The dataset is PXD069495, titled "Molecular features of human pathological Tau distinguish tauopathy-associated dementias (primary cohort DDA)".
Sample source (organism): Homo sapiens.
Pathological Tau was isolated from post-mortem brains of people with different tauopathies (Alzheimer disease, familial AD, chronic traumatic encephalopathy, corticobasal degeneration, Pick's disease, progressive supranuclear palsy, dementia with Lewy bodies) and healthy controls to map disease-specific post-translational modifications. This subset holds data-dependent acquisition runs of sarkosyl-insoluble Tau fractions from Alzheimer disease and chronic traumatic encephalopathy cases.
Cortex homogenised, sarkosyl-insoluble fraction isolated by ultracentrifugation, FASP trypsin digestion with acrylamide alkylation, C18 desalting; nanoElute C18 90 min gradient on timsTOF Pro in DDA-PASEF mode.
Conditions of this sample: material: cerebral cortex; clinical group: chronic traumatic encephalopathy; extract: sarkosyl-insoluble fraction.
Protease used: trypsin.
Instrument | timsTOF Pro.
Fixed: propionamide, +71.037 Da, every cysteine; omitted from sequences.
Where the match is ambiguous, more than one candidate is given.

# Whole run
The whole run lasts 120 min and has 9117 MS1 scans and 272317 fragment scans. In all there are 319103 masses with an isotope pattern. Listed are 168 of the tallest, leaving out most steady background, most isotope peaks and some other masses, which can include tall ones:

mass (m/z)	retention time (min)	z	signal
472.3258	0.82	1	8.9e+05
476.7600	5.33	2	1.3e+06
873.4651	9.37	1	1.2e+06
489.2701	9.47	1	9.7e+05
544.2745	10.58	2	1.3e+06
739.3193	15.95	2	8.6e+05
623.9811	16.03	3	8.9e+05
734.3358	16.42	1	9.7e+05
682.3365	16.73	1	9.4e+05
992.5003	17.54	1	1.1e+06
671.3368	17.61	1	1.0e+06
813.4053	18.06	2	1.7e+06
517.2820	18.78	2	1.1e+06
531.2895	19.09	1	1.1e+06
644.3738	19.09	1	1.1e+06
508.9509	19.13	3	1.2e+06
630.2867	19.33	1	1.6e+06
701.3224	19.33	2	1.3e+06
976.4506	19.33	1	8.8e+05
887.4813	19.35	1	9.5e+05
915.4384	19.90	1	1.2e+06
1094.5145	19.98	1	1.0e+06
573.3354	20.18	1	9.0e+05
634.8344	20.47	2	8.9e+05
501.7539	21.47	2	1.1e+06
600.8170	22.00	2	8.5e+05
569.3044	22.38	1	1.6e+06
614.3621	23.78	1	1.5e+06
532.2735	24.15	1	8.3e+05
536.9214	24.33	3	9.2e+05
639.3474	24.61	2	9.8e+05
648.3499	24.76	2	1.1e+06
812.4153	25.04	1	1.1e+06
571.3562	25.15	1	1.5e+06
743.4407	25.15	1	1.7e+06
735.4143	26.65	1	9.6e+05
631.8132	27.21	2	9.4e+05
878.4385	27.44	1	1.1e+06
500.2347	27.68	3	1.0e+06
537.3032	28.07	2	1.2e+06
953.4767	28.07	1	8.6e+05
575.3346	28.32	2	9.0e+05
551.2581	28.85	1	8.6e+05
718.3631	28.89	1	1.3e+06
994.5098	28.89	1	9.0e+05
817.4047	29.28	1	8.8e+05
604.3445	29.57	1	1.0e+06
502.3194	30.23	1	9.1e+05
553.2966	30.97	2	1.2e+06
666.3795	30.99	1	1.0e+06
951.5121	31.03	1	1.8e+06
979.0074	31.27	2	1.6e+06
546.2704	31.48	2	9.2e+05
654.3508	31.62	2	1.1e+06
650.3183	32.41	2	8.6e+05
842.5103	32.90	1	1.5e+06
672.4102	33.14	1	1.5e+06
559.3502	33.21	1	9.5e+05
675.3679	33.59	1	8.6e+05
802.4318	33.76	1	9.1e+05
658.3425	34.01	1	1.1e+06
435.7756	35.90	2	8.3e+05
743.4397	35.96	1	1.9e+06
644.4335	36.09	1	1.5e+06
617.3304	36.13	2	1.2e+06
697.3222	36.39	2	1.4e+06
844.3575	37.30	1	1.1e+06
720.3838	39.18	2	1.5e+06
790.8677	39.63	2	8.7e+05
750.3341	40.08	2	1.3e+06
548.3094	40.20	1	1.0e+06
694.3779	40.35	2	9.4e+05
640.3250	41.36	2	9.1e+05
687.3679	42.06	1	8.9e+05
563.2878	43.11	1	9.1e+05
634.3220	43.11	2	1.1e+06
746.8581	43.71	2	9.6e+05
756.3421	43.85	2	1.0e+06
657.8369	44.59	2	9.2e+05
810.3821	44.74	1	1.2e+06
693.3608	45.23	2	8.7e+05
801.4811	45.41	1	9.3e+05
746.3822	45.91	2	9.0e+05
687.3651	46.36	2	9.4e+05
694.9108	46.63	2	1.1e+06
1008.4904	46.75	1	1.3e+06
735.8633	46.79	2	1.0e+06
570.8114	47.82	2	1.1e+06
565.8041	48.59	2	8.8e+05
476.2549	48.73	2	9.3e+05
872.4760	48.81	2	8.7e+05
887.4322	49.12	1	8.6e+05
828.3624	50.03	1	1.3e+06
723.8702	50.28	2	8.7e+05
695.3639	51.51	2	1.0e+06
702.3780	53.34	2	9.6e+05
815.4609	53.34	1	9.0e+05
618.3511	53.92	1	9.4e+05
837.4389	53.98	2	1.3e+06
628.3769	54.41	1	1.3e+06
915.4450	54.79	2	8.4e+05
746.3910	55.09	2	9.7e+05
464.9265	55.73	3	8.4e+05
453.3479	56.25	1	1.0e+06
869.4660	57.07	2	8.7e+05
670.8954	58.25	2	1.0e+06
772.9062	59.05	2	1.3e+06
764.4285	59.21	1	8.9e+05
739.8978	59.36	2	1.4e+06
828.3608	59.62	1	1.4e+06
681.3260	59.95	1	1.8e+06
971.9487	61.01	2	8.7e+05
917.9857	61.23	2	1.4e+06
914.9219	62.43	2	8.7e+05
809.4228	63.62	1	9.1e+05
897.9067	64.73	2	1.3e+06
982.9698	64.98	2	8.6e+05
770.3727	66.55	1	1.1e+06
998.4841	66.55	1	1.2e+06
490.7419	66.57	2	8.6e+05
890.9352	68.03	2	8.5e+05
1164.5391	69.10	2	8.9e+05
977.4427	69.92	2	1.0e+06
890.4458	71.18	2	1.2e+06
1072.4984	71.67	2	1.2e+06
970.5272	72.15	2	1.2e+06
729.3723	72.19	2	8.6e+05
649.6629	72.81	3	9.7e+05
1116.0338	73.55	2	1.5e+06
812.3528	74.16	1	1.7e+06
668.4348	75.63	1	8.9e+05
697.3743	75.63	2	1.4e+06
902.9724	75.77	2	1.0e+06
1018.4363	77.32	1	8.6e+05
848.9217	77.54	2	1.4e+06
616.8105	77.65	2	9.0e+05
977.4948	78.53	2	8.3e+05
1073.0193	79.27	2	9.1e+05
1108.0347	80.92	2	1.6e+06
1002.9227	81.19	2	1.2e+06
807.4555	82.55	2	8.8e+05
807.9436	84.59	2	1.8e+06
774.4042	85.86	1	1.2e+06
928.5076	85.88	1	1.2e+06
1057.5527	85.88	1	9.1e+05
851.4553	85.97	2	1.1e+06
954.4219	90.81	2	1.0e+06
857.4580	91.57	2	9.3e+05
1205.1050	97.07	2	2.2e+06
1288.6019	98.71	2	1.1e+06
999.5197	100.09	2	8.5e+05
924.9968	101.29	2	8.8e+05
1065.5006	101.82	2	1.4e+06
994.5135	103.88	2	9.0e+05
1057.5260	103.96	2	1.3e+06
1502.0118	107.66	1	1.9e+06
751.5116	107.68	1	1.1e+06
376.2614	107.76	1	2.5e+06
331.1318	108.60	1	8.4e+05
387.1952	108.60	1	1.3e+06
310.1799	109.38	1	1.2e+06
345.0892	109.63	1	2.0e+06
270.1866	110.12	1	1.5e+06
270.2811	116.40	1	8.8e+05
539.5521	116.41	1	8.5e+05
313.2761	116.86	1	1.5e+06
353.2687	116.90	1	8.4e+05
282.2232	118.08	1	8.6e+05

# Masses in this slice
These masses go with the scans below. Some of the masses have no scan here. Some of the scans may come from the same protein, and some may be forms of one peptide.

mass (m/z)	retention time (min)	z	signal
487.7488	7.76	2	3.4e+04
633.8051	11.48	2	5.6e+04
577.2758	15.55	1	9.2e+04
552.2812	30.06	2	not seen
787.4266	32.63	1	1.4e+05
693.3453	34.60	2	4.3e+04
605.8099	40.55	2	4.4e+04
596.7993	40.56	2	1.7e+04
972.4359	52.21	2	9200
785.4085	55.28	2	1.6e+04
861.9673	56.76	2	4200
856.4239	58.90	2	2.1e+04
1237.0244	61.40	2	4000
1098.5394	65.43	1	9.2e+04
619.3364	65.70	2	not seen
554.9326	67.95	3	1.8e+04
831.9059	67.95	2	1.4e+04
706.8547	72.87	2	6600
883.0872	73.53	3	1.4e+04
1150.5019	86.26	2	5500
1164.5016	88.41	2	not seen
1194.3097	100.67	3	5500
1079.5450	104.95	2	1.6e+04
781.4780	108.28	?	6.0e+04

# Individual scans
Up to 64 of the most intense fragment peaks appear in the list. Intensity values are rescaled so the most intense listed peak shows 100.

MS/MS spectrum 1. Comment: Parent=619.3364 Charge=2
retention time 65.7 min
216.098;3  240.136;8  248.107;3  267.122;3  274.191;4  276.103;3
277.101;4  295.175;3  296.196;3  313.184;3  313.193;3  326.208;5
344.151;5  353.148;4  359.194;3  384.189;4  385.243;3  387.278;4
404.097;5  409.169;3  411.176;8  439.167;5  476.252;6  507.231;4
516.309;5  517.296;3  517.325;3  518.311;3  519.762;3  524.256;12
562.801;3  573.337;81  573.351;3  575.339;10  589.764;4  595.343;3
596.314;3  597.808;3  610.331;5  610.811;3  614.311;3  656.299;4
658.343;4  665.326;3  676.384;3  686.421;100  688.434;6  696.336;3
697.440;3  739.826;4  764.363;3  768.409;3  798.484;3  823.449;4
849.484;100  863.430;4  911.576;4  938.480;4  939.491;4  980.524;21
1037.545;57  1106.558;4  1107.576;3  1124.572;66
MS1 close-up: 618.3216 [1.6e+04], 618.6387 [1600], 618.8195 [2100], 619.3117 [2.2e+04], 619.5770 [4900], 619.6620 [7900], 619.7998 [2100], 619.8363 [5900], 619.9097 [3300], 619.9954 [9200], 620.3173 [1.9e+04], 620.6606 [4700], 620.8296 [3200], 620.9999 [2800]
Ions assigned:
274.191 → y2
387.278 → y3
516.309 → y4
573.337 → y5
686.421 → y6
849.484 → y7
980.524 → y8
1037.545 → y9
1124.572 → y10
562.801 → y10++
665.326 → b6
1106.558 → y10-H2O
240.136 → b3-H2O
610.331 → precursor-H2O++
610.811 → precursor-NH3++
276.103 → internal-SGM
439.167 → internal-SGMY
ID: ISGMYLGEIVR - 99%
Source protein: Hexokinase-1 (HK1, P19367) (or a close relative)

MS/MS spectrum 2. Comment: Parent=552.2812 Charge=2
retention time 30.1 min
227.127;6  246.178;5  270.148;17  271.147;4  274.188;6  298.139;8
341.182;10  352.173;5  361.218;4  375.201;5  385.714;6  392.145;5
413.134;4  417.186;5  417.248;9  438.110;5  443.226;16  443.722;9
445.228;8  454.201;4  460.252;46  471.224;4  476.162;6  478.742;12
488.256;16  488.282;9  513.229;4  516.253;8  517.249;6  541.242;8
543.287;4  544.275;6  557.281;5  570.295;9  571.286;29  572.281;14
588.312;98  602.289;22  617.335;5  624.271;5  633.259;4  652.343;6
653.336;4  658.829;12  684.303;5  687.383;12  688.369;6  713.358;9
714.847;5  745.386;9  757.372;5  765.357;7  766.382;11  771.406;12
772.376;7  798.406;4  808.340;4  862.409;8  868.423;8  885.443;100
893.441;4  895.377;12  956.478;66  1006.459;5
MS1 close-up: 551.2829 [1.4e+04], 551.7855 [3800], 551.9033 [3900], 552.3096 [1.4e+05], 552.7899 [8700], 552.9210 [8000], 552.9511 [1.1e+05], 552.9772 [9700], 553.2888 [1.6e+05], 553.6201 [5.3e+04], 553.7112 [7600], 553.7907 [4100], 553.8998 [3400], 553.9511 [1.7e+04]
Ions assigned:
274.188 → y2
460.252 → y4
588.312 → y5
687.383 → y6
385.714 → y7++
885.443 → y8
443.226 → y8++
956.478 → y9
478.742 → y9++
516.253 → b5
570.295 → y5-H2O
571.286 → y5-NH3
868.423 → y8-NH3
684.303 → b7-NH3
488.256 → a5
298.139 → internal-DT(-18.01)V
ID: FADT(-18.01)VQGEVR - 50% or FAD(-18.01)TVQGEVR - 35%
Source protein: Ketimine reductase mu-crystallin (CRYM, Q14894)

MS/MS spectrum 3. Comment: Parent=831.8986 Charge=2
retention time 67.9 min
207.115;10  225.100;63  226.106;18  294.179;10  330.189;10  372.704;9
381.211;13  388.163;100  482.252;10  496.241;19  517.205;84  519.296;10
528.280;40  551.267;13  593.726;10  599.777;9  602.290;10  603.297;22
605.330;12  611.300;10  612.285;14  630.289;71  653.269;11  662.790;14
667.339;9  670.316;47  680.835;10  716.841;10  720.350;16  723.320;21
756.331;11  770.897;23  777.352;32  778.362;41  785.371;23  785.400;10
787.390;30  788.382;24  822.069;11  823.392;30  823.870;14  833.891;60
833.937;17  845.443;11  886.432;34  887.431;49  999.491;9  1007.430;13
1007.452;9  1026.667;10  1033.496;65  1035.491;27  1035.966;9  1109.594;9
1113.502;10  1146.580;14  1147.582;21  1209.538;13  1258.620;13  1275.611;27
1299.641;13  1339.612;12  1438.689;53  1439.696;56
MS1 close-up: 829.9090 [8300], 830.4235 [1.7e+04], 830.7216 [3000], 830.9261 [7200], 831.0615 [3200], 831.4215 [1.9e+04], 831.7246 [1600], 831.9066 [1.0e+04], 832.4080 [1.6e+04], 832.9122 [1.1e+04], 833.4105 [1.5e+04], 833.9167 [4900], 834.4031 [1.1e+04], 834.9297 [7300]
Ions assigned:
294.179 → y2
381.211 → y3
528.280 → y4
785.371 → y6
886.432 → y7
1033.496 → y8
1146.580 → y9
1275.611 → y10
1438.689 → y11
788.382 → y12++
225.100 → b2
388.163 → b3
517.205 → b4
630.289 → b5
777.352 → b6
1007.452 → b8
1258.620 → y10-NH3
612.285 → b5-H2O
602.290 → a5
823.392 → precursor-NH3++
1439.696 → y11 iso1
ID: SHYEIFTEQFSFK - 99%
Source protein: Ketimine reductase mu-crystallin (CRYM, Q14894)

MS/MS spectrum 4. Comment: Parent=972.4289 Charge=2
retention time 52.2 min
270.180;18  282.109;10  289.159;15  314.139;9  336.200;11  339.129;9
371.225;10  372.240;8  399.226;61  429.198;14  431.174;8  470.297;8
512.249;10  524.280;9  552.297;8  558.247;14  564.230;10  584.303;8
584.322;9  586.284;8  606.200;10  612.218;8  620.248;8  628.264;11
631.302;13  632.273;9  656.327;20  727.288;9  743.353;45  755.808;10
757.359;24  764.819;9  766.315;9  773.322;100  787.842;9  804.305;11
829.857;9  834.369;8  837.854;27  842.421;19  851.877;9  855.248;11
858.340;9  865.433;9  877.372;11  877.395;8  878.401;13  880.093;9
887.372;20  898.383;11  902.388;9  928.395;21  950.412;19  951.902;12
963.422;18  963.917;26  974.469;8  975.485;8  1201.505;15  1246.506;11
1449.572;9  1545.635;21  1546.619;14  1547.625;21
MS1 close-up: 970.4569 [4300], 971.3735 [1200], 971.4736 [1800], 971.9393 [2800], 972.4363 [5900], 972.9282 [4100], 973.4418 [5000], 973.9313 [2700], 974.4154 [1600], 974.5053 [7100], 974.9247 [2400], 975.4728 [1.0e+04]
Ions assigned:
429.198 → y3
656.327 → y5
743.353 → y6
842.421 → y7
1246.506 → y10
1545.635 → y13
773.322 → y13++
837.854 → y14++
887.372 → y15++
270.180 → b3
399.226 → b4
928.395 → b9
1201.505 → b11
764.819 → y13-NH3++
963.422 → precursor-H2O++
963.917 → precursor-NH3++
ID: LGVEPSDDDCVSVQHVC - 99%
Source protein: Hexokinase-1 (HK1, P19367)

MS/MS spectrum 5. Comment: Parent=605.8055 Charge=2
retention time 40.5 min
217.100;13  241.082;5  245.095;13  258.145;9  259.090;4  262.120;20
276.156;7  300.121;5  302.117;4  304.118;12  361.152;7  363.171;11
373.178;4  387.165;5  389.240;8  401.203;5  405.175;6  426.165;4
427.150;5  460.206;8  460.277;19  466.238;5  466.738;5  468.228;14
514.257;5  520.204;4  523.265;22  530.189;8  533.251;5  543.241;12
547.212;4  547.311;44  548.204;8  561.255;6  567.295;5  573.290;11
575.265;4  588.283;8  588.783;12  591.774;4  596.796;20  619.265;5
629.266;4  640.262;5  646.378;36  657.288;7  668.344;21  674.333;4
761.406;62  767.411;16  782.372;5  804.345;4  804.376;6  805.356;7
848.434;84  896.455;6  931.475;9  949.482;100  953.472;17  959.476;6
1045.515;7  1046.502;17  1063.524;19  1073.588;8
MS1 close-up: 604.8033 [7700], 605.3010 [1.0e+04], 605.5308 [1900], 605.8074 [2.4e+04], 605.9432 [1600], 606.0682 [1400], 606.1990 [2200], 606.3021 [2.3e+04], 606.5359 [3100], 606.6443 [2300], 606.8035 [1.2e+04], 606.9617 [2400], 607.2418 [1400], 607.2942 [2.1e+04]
Ions assigned:
276.156 → y2
389.240 → y3
460.277 → y4
547.311 → y5
646.378 → y6
761.406 → y7
848.434 → y8
949.482 → y9
1063.524 → y10
262.120 → b2
363.171 → b3
258.145 → y2-H2O
931.475 → y9-H2O
466.238 → y9-H2O++
466.738 → y9-NH3++
1045.515 → y10-H2O
1046.502 → y10-NH3
523.265 → y10-H2O++
245.095 → b2-NH3
547.212 → b5-H2O
548.204 → b5-NH3
804.345 → b8-H2O
596.796 → precursor-H2O++
401.203 → internal-SAIE
ID: FNTSDVSAIEK - 99%
Source protein: Hexokinase-1 (HK1, P19367)

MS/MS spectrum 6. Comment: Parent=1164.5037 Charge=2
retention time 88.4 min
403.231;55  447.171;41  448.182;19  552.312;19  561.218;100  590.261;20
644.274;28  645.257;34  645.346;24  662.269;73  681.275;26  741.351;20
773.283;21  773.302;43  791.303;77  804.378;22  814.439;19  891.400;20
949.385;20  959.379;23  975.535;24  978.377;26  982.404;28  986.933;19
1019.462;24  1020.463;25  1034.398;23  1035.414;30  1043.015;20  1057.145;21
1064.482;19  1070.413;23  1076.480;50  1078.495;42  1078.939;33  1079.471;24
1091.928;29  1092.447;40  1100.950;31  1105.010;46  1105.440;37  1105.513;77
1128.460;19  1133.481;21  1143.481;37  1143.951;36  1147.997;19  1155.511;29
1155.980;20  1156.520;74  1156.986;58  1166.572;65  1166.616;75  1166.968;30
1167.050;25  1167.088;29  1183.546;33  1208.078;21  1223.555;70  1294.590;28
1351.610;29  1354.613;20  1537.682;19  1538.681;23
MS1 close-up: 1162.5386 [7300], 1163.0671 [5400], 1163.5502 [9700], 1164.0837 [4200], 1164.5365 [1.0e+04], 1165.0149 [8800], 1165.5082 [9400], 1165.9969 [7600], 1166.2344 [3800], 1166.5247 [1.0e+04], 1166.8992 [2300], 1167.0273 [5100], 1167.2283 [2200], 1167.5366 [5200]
Ions assigned:
403.231 → y3
645.346 → y5
1019.462 → y9
1076.480 → y10
1223.555 → y11
1294.590 → y12
1351.610 → y13
1537.682 → y14
447.171 → b3
561.218 → b4
662.269 → b5
791.303 → b6
1034.398 → b8
1105.440 → b9
773.302 → b6-H2O
959.379 → b7-H2O
1155.980 → precursor-NH3++
1020.463 → y9 iso1
1538.681 → y14 iso1
ID: (+27.99)-MCINTEWGAFGDDGSLEDIR - 90%
Source protein: Hexokinase-1 (HK1, P19367)

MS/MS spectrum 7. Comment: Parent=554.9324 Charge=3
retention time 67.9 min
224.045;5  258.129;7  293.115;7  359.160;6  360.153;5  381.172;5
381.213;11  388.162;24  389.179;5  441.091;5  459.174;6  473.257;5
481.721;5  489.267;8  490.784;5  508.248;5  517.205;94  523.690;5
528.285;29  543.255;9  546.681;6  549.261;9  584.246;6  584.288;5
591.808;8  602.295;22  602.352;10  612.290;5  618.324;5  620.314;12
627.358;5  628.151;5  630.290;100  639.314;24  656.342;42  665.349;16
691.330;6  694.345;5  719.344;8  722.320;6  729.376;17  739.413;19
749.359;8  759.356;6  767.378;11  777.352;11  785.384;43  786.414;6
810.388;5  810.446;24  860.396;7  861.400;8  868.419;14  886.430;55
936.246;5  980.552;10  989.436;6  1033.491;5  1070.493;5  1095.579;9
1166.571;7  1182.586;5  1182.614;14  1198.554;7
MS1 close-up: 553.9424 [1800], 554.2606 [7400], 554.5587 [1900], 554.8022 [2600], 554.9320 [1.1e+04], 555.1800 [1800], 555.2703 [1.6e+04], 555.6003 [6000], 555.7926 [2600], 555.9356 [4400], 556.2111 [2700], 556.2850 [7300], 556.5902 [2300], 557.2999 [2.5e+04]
Same neutral mass as scan 3, in a different charge state and at about the same time. Recurring here: that scan's b4, b5, b6, y3, y4, y6, y7 and y8.
Ions assigned:
381.213 → y3
528.285 → y4
656.342 → y5
785.384 → y6
886.430 → y7
1033.491 → y8
388.162 → b3
517.205 → b4
630.290 → b5
777.352 → b6
389.179 → b6++
639.314 → y5-NH3
767.378 → y6-H2O
868.419 → y7-H2O
508.248 → y8-H2O++
759.356 → b6-H2O
860.396 → b7-H2O
989.436 → b8-H2O
602.295 → a5
749.359 → a6
549.261 → precursor-NH3+++
293.115 → internal-YE
543.255 → internal-HYEI
ID: SHYEIFTEQFSFK - 99%
Source protein: Ketimine reductase mu-crystallin (CRYM, Q14894)

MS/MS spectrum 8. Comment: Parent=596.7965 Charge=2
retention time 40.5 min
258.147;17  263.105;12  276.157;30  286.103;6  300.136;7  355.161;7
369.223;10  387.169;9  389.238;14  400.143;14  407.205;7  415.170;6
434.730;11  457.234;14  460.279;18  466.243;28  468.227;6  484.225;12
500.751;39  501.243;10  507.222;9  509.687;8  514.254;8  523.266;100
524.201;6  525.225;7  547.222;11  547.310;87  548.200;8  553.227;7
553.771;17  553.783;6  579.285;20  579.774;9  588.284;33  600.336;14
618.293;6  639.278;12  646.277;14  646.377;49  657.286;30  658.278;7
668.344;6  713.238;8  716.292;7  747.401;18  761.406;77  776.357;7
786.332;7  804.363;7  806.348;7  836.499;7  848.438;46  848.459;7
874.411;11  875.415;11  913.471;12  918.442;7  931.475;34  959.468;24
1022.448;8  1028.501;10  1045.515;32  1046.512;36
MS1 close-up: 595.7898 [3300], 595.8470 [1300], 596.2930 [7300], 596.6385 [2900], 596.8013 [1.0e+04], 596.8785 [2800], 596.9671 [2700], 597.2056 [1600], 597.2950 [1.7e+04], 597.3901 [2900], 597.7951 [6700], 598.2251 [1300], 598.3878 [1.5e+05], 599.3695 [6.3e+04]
Relative to scan 5, the neutral mass is about 18.02 Da lighter. The peaks in common include scan 5's y2, y3, y4, y5, y6, y7 and y8. Moved by the same mass: scan 5's y9 to 931.475, y10 to 1045.515.
Ions assigned:
276.157 → y2
389.238 → y3
460.279 → y4
547.310 → y5
646.377 → y6
761.406 → y7
848.438 → y8
931.475 → y9
466.243 → y9++
1045.515 → y10
523.266 → y10++
547.222 → b5
646.277 → b6
804.363 → b8
258.147 → y2-H2O
913.471 → y9-H2O
457.234 → y9-H2O++
1028.501 → y10-NH3
514.254 → y10-H2O++
716.292 → b7-NH3
786.332 → b8-H2O
618.293 → a6
776.357 → a8
588.284 → precursor-NH3++
286.103 → internal-T(-18.01)SD
1046.512 → y10 iso1
ID: FNT(-18.01)SDVSAIEK - 90%
Source protein: Hexokinase-1 (HK1, P19367)

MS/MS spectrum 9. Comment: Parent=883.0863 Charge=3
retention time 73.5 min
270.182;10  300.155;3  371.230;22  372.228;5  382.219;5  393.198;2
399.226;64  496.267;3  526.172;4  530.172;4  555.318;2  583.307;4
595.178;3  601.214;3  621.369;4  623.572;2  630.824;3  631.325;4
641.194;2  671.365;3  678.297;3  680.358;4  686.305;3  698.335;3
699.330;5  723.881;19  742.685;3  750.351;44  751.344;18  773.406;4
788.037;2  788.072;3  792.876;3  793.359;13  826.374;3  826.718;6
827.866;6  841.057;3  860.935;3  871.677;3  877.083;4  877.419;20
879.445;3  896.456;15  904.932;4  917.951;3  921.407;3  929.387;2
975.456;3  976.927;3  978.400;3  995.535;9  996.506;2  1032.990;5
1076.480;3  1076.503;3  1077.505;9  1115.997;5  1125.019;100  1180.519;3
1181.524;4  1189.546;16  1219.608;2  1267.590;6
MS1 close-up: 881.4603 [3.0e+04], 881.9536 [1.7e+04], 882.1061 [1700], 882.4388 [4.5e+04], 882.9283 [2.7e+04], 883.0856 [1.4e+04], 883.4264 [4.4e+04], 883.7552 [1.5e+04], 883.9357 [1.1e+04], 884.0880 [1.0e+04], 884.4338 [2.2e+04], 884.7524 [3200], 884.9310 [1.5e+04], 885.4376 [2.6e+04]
Against scan 4, the neutral mass is about 703.39 Da heavier. The peaks in common include scan 4's b3 and b4. Moved by the same mass, divided by the ion's charge: that scan's y13++ to 1125.019 (y19++ here), y14++ to 1189.546 (y20++ here).
Ions assigned:
621.369 → y5
896.456 → y7
995.535 → y8
630.824 → y10++
680.358 → y11++
723.881 → y12++
773.406 → y13++
917.951 → y15++
975.456 → y16++
1032.990 → y17++
1076.503 → y18++
1125.019 → y19++
1189.546 → y20++
793.359 → y20+++
1267.590 → y22++
270.182 → b3
399.226 → b4
496.267 → b5
583.307 → b6
698.335 → b7
879.445 → y7-NH3
671.365 → y11-H2O++
1115.997 → y19-H2O++
1180.519 → y20-H2O++
371.230 → a4
877.083 → precursor-H2O+++
877.419 → precursor-NH3+++
530.172 → internal-PSDDD
631.325 → y10++ iso1
ID: LGVEPSDDDCVSVQHVCTIVSFR - 99%
Source protein: Hexokinase-1 (HK1, P19367)

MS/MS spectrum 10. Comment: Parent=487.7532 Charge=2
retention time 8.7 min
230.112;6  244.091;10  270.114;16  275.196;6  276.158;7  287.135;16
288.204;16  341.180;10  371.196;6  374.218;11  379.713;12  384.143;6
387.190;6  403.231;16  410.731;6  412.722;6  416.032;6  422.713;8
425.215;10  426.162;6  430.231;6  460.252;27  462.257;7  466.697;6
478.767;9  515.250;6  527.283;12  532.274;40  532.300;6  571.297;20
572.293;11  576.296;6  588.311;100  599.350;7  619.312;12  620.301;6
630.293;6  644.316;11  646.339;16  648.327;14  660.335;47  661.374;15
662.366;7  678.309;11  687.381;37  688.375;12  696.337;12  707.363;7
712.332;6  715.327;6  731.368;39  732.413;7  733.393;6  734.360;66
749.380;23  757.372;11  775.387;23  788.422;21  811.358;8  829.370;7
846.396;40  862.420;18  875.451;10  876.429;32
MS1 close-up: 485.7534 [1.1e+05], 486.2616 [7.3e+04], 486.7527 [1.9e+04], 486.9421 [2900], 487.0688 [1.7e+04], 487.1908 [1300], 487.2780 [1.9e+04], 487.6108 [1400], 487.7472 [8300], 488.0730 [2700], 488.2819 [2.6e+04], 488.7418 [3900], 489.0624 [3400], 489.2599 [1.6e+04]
Ions assigned:
403.231 → y3
460.252 → y4
588.311 → y5
687.381 → y6
788.422 → y7
387.190 → b4
515.250 → b5
ID: ADTVQGEVR - 99%
Source protein: Ketimine reductase mu-crystallin (CRYM, Q14894)

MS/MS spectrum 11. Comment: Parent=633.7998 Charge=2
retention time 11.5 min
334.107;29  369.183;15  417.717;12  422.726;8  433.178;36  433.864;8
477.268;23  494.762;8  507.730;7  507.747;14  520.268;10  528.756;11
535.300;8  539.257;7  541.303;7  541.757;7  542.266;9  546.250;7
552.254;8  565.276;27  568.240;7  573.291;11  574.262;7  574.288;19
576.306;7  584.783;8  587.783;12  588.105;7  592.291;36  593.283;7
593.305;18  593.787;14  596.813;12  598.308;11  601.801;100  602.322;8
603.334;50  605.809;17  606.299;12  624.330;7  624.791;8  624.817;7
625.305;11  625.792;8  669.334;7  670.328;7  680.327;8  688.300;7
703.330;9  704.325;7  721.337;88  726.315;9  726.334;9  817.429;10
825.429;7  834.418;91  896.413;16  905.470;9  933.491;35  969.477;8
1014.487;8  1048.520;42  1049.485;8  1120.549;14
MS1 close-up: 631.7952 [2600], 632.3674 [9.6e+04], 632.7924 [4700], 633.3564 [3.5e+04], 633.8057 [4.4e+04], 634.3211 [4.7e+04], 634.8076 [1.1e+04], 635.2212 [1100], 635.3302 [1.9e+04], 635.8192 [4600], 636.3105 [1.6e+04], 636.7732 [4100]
Ions assigned: nothing assigned
ID: no peptide assigned

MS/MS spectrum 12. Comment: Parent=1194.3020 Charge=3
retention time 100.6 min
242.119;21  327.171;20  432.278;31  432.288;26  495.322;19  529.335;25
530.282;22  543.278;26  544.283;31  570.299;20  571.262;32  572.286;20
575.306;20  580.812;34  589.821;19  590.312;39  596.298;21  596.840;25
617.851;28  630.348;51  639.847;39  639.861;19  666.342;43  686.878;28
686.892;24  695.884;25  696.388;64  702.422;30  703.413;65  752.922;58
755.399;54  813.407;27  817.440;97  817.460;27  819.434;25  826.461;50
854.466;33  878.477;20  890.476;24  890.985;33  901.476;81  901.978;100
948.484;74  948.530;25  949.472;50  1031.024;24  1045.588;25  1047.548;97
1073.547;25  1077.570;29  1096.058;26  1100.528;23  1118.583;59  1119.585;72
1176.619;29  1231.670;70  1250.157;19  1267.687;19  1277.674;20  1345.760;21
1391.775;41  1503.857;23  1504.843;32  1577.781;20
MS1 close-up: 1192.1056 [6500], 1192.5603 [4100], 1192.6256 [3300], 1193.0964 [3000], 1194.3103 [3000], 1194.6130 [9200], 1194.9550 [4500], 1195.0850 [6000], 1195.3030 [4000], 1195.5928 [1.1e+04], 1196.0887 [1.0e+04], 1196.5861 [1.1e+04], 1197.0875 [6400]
Ions assigned:
432.278 → y4
702.422 → y7
817.440 → y8
948.484 → y9
1047.548 → y10
1118.583 → y11
1231.670 → y12
901.476 → y18++
1096.058 → y21++
878.477 → b9
1077.570 → b11
589.821 → b12++
1277.674 → b13
695.884 → b14++
1503.857 → b15
890.476 → b17++
1267.687 → b25++
530.282 → b11-H2O++
580.812 → b12-H2O++
630.348 → b13-H2O++
686.878 → b14-H2O++
817.460 → b16-NH3++
1031.024 → b20-H2O++
890.985 → b17++ iso1
901.978 → y18++ iso1
1119.585 → y11 iso1
ID: GITSVVPSHQATVLLFEPSN(+0.98)GTLLAVMDGNVITAK - 45% or GITSVVPSHQ(+0.98)ATVLLFEPSNGTLLAVMDGNVITAK - 25%
Source protein: Ketimine reductase mu-crystallin (CRYM, Q14894), if the peptide is right

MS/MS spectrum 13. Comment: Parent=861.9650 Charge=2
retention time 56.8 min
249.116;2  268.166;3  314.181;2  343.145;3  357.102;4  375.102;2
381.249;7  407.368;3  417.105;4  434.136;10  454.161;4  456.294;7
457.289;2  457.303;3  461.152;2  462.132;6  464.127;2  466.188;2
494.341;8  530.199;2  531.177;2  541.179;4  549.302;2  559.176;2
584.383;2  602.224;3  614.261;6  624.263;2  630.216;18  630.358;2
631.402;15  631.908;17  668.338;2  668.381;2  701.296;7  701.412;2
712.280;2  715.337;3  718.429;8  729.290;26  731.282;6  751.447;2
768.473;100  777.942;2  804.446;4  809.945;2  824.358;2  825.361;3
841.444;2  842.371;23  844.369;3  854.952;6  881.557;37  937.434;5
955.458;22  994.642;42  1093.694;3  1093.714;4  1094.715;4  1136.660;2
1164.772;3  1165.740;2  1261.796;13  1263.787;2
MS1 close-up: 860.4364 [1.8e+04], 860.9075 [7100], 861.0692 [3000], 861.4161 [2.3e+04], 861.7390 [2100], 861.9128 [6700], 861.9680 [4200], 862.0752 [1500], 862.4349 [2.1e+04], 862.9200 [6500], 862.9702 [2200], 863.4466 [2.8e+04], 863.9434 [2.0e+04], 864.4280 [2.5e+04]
Ions assigned:
456.294 → y4
584.383 → y5
768.473 → y7
881.557 → y8
994.642 → y9
1093.714 → y10
1261.796 → y12
631.402 → y12++
718.429 → y13++
804.446 → y15++
462.132 → b4
559.176 → b5
630.216 → b6
729.290 → b7
842.371 → b8
955.458 → b9
751.447 → y7-NH3
541.179 → b5-H2O
824.358 → b8-H2O
937.434 → b9-H2O
434.136 → a4
602.224 → a6
701.296 → a7
268.166 → internal-PAV
343.145 → internal-CPA
381.249 → internal-PAVL
631.908 → y12++ iso1
1094.715 → y10 iso1
ID: DGDCPAVLIPSKPLAR - 99%
Source protein: Choline transporter-like protein 2 (SLC44A2, Q8IWA5)

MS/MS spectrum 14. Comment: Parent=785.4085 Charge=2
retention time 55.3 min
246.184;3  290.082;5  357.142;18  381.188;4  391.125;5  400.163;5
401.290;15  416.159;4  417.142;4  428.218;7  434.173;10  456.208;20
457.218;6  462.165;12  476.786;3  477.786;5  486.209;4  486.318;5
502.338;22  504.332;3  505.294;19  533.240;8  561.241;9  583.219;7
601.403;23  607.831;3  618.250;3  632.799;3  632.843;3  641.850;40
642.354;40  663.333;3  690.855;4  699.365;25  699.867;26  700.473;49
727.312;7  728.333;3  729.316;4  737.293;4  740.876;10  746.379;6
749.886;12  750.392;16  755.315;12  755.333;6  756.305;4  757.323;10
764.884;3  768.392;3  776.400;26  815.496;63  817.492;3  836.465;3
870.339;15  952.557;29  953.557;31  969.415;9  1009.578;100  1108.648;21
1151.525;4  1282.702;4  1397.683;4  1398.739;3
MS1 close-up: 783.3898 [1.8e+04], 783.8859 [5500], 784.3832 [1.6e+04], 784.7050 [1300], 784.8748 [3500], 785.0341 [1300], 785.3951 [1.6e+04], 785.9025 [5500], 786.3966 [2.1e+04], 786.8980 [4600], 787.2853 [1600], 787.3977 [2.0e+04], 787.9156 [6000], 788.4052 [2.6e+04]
Ions assigned:
401.290 → y3
502.338 → y4
601.403 → y5
700.473 → y6
815.496 → y7
952.557 → y8
476.786 → y8++
1009.578 → y9
505.294 → y9++
1108.648 → y10
1282.702 → y11
641.850 → y11++
699.365 → y12++
749.886 → y13++
462.165 → b4
561.241 → b5
618.250 → b6
755.315 → b7
870.339 → b8
969.415 → b9
632.843 → y11-H2O++
690.855 → y12-NH3++
740.876 → y13-H2O++
737.293 → b7-H2O
1151.525 → b11-H2O
632.799 → b12-H2O++
434.173 → a4
533.240 → a5
776.400 → precursor-H2O++
290.082 → internal-DC
642.354 → y11++ iso1
699.867 → y12++ iso1
750.392 → y13++ iso1
953.557 → y8 iso1
ID: ATDCVGHDVVTLLR - 99%
Source protein: Hexokinase-1 (HK1, P19367)

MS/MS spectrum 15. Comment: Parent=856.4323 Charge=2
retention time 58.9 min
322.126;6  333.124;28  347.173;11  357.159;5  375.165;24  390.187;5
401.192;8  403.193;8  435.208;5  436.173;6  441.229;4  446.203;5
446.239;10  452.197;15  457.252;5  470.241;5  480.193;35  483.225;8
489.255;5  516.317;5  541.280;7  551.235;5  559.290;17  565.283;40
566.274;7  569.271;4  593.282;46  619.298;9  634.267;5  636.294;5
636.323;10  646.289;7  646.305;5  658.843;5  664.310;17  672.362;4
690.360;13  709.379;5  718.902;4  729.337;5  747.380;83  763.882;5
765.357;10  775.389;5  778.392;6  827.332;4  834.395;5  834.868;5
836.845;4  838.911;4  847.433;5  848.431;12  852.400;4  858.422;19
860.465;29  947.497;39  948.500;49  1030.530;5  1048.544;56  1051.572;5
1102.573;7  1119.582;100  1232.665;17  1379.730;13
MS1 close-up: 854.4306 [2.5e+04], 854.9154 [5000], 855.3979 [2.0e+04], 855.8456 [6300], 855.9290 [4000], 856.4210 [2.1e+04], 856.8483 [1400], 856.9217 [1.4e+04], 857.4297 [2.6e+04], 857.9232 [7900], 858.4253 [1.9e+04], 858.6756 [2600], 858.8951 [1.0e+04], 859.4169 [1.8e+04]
Ions assigned:
516.317 → y4
690.360 → y5
747.380 → y6
860.465 → y7
947.497 → y8
1048.544 → y9
1119.582 → y10
1232.665 → y11
1379.730 → y12
333.124 → b3
480.193 → b4
593.282 → b5
664.310 → b6
765.357 → b7
852.400 → b8
1030.530 → y9-H2O
646.305 → b6-H2O
452.197 → a4
565.283 → a5
847.433 → precursor-H2O++
435.208 → internal-CFI
ID: TGCFIATSIGCQQLK - 99%
Source protein: Receptor-type tyrosine-protein phosphatase R (PTPRR, Q15256)

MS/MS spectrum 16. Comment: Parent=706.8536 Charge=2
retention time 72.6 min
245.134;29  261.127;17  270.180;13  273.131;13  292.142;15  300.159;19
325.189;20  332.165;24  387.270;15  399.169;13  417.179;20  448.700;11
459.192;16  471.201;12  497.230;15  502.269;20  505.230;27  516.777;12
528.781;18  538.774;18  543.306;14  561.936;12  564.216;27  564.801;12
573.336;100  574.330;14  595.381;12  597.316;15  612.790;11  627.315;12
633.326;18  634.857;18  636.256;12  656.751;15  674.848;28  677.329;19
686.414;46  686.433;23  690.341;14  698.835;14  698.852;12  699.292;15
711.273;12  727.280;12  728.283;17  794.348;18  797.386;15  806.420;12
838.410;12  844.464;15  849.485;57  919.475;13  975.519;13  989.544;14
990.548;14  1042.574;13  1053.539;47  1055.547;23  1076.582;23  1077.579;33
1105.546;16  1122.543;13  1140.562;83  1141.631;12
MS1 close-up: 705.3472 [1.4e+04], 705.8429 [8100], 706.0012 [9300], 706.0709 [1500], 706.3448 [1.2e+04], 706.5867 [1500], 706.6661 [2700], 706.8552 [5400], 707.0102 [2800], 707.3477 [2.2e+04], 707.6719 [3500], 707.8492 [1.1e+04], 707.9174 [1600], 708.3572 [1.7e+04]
Against scan 1, this peptide measures about 175.03 Da heavier. Recurring here: scan 1's y3, y5, y6 and y7.
Ions assigned:
387.270 → y3
573.336 → y5
686.414 → y6
849.485 → y7
1053.539 → y9
1140.562 → y10
273.131 → b2
417.179 → b4
564.216 → b5
727.280 → b6
989.544 → y9-CH4SO
399.169 → b4-H2O
245.134 → a2
332.165 → a3
674.848 → precursor-CH4SO++
990.548 → y9-CH4SO iso1
ID: (+27.99)-MISGM(+15.99)YLGEIVR - 85%
Source protein: Hexokinase-1 (HK1, P19367) (or a close relative)

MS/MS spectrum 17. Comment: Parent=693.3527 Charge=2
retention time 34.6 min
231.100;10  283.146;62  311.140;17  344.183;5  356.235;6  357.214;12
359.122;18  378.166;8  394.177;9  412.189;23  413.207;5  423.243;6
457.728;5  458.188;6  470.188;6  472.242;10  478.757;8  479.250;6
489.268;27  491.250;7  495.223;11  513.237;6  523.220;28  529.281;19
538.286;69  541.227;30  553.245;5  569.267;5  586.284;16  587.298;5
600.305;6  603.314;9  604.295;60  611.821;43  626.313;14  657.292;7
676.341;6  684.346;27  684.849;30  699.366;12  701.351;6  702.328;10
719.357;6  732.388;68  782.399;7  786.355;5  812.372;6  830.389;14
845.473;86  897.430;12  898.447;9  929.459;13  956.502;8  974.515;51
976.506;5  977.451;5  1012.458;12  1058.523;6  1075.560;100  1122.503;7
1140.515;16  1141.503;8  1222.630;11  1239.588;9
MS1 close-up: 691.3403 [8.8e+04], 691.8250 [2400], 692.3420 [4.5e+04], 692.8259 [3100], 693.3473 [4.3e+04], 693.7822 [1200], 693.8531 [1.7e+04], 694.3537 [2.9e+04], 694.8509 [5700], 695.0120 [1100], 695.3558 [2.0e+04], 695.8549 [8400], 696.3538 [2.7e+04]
Ions assigned:
489.268 → y4
604.295 → y5
732.388 → y6
845.473 → y7
423.243 → y7++
974.515 → y8
1075.560 → y9
538.286 → y9++
1222.630 → y10
611.821 → y10++
311.140 → b2
412.189 → b3
541.227 → b4
782.399 → b6
897.430 → b7
1012.458 → b8
1140.515 → b9
1239.588 → b10
357.214 → y3-NH3
472.242 → y4-NH3
586.284 → y5-H2O
956.502 → y8-H2O
478.757 → y8-H2O++
479.250 → y8-NH3++
1058.523 → y9-NH3
529.281 → y9-H2O++
603.314 → y10-NH3++
394.177 → b3-H2O
523.220 → b4-H2O
1122.503 → b9-H2O
283.146 → a2
513.237 → a4
684.346 → precursor-H2O++
684.849 → precursor-NH3++
344.183 → internal-TEL
359.122 → internal-DDQ
378.166 → internal-FTE
458.188 → internal-DDQV
491.250 → internal-FTEL
ID: YFTELKDDQVK - 99%
Source protein: Hexokinase-1 (HK1, P19367)

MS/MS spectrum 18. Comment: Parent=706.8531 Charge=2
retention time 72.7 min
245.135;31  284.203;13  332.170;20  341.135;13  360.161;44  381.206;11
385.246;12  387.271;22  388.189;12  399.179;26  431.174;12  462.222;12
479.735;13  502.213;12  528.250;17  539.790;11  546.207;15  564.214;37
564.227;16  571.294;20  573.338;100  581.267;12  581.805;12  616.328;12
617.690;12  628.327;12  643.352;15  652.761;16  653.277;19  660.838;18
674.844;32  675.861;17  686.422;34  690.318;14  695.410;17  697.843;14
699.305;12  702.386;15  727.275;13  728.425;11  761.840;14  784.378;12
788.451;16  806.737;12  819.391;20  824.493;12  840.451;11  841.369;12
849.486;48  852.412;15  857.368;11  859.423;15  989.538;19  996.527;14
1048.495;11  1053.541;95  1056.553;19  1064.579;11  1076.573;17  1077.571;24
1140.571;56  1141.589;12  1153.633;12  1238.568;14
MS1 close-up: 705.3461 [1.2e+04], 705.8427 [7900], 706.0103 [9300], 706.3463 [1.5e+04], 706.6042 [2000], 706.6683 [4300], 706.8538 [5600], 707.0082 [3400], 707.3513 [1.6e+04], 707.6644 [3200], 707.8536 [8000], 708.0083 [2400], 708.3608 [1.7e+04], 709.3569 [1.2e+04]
The same precursor as scan 16 and at about the same time. Recurring here: scan 16's b5, b6, y3, y5, y6, y7, y9 and y10.
Ions assigned:
387.271 → y3
573.338 → y5
686.422 → y6
849.486 → y7
996.527 → y8
1053.541 → y9
1140.571 → y10
360.161 → b3
564.214 → b5
727.275 → b6
1238.568 → b11
989.538 → y9-CH4SO
1076.573 → y10-CH4SO
546.207 → b5-H2O
245.135 → a2
332.170 → a3
697.843 → precursor-H2O++
ID: (+27.99)-MISGM(+15.99)YLGEIVR - 85%
Source protein: Hexokinase-1 (HK1, P19367) (or a close relative)

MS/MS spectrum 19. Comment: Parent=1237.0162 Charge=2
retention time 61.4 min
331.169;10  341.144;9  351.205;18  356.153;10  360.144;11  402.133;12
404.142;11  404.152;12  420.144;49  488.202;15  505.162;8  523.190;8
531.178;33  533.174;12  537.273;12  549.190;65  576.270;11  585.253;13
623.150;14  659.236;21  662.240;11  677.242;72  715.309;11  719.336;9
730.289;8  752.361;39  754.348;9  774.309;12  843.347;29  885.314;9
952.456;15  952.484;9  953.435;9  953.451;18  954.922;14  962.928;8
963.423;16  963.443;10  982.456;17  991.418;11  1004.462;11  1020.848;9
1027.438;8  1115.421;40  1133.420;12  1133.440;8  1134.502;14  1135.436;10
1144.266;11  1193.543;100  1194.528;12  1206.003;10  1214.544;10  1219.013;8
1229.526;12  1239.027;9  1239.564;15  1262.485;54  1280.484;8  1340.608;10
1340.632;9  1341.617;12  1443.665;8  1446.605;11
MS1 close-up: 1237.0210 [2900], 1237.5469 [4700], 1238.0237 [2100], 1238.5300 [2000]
Ions assigned:
351.205 → y3
537.273 → y5
752.361 → y7
982.456 → y9
1193.543 → y11
1340.608 → y12
962.928 → y17++
1027.438 → y18++
420.144 → b3
549.190 → b4
677.242 → b5
774.309 → b6
1133.440 → b9
1280.484 → b10
402.133 → b3-H2O
531.178 → b4-H2O
659.236 → b5-H2O
885.314 → b7-H2O
1115.421 → b9-H2O
1262.485 → b10-H2O
360.144 → internal-ETE
488.202 → internal-ETEQ
963.423 → y17++ iso1
1341.617 → y12 iso1
ID: (+42.01)-M(+15.99)ETEQPEETFPNTETNGEFGK - 99%
Source protein: Heterogeneous nuclear ribonucleoprotein K (HNRNPK, P61978)

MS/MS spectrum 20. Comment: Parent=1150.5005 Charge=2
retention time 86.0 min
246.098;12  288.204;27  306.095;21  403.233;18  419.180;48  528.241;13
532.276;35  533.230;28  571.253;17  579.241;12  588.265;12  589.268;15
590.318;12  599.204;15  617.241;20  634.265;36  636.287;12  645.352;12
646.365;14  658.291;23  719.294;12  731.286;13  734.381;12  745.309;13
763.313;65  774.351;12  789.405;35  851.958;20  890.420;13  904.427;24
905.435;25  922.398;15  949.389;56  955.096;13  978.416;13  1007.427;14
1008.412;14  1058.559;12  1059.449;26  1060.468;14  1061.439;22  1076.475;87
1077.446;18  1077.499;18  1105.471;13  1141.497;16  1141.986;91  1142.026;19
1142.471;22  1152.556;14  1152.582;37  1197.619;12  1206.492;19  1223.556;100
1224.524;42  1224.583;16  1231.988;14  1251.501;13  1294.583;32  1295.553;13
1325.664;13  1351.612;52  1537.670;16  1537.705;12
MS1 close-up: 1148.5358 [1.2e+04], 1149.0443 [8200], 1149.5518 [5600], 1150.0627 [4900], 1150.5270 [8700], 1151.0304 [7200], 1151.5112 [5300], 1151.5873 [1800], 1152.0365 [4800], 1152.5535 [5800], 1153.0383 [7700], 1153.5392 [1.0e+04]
Relative to scan 6, the neutral mass is about 28.01 Da lighter. Recurring here: scan 6's y3, y5, y10, y11, y12, y13 and y14. Moved by the same mass: that scan's b5 to 634.265, b6 to 763.313, b9 to 1077.446.
Ions assigned:
288.204 → y2
403.233 → y3
532.276 → y4
645.352 → y5
789.405 → y7
904.427 → y8
1076.475 → y10
1223.556 → y11
1294.583 → y12
1351.612 → y13
1537.705 → y14
306.095 → b2
419.180 → b3
533.230 → b4
634.265 → b5
763.313 → b6
949.389 → b7
1077.446 → b9
1224.524 → b10
617.241 → b5-NH3
745.309 → b6-H2O
1059.449 → b9-H2O
1206.492 → b10-H2O
1141.497 → precursor-H2O++
1141.986 → precursor-NH3++
905.435 → y8 iso1
ID: MCINTEWGAFGDDGSLEDIR - 99%
Source protein: Hexokinase-1 (HK1, P19367)

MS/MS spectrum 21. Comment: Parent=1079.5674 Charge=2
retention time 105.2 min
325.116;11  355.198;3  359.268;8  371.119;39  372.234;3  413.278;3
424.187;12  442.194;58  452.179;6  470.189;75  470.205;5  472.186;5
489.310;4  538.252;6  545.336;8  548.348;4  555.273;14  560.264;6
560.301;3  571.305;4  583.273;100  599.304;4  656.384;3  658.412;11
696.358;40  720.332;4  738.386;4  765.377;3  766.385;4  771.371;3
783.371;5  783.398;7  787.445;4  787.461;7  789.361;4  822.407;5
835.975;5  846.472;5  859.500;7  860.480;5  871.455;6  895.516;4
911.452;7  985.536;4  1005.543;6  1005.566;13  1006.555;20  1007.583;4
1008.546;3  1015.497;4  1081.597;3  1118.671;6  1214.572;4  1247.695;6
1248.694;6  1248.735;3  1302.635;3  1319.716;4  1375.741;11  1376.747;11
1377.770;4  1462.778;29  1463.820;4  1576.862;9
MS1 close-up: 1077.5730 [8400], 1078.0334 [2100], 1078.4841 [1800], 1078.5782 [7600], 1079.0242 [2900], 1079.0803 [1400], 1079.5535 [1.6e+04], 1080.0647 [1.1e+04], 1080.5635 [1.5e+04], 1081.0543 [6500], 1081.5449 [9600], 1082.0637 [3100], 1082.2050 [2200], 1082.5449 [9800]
Ions assigned:
359.268 → y3
545.336 → y5
658.412 → y6
787.461 → y7
1005.566 → y9
1247.695 → y11
1375.741 → y13
1462.778 → y14
371.119 → b4
470.189 → b5
583.273 → b6
696.358 → b7
783.398 → b8
911.452 → b10
835.975 → y16-H2O++
452.179 → b5-H2O
765.377 → b8-H2O
822.407 → b9-H2O
442.194 → a5
413.278 → internal-VLLS
1248.694 → y11 iso1
1376.747 → y13 iso1
ID: (-18.01)-ESGDVLLSGAEIFAELGEVIK - 75%
Source protein: Ketimine reductase mu-crystallin (CRYM, Q14894), if the peptide is right

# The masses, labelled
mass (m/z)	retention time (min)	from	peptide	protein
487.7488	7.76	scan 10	ADTVQGEVR	CRYM
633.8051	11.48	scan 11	unknown	-
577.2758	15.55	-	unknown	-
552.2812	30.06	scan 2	FADT(-18.01)VQGEVR (site uncertain)	CRYM
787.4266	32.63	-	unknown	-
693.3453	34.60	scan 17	YFTELKDDQVK	HK1
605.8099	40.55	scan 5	FNTSDVSAIEK	HK1
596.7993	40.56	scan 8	FNT(-18.01)SDVSAIEK	HK1
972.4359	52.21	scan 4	LGVEPSDDDCVSVQHVC	HK1
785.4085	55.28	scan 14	ATDCVGHDVVTLLR	HK1
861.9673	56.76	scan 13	DGDCPAVLIPSKPLAR	SLC44A2
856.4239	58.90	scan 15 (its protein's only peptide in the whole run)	TGCFIATSIGCQQLK	PTPRR (rests on one peptide)
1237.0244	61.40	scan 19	(+42.01)-M(+15.99)ETEQPEETFPNTETNGEFGK	HNRNPK
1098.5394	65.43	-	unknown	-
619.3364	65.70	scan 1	ISGMYLGEIVR	HK1 (or a close relative)
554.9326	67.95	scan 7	SHYEIFTEQFSFK	CRYM
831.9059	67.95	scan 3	SHYEIFTEQFSFK	CRYM
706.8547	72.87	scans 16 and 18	(+27.99)-MISGM(+15.99)YLGEIVR	HK1 (or a close relative)
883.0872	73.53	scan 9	LGVEPSDDDCVSVQHVCTIVSFR	HK1
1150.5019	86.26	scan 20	MCINTEWGAFGDDGSLEDIR	HK1
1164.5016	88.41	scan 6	(+27.99)-MCINTEWGAFGDDGSLEDIR	HK1
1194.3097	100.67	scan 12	GITSVVPSHQATVLLFEPSN(+0.98)GTLLAVMDGNVITAK (only a guess)	CRYM, if the peptide is right
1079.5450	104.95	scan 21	(-18.01)-ESGDVLLSGAEIFAELGEVIK (uncertain)	CRYM, if the peptide is right
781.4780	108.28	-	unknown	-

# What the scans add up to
- Scans 1, 4, 5, 6, 8, 9, 14, 16, 17, 18 and 20: 8 peptides of Hexokinase-1 (HK1, P19367). These scans cover residues 10-20, 255-274, 334-344, 359-381, 625-638 and 744-755 of its 917 residues. 2 of the peptides could also come from a close relative.
- Scans 2, 3, 7 and 10: 3 peptides of Ketimine reductase mu-crystallin (CRYM, Q14894). These scans cover residues 150-162 and 177-186 of its 314 residues. Scans 12 and 21 may belong here too.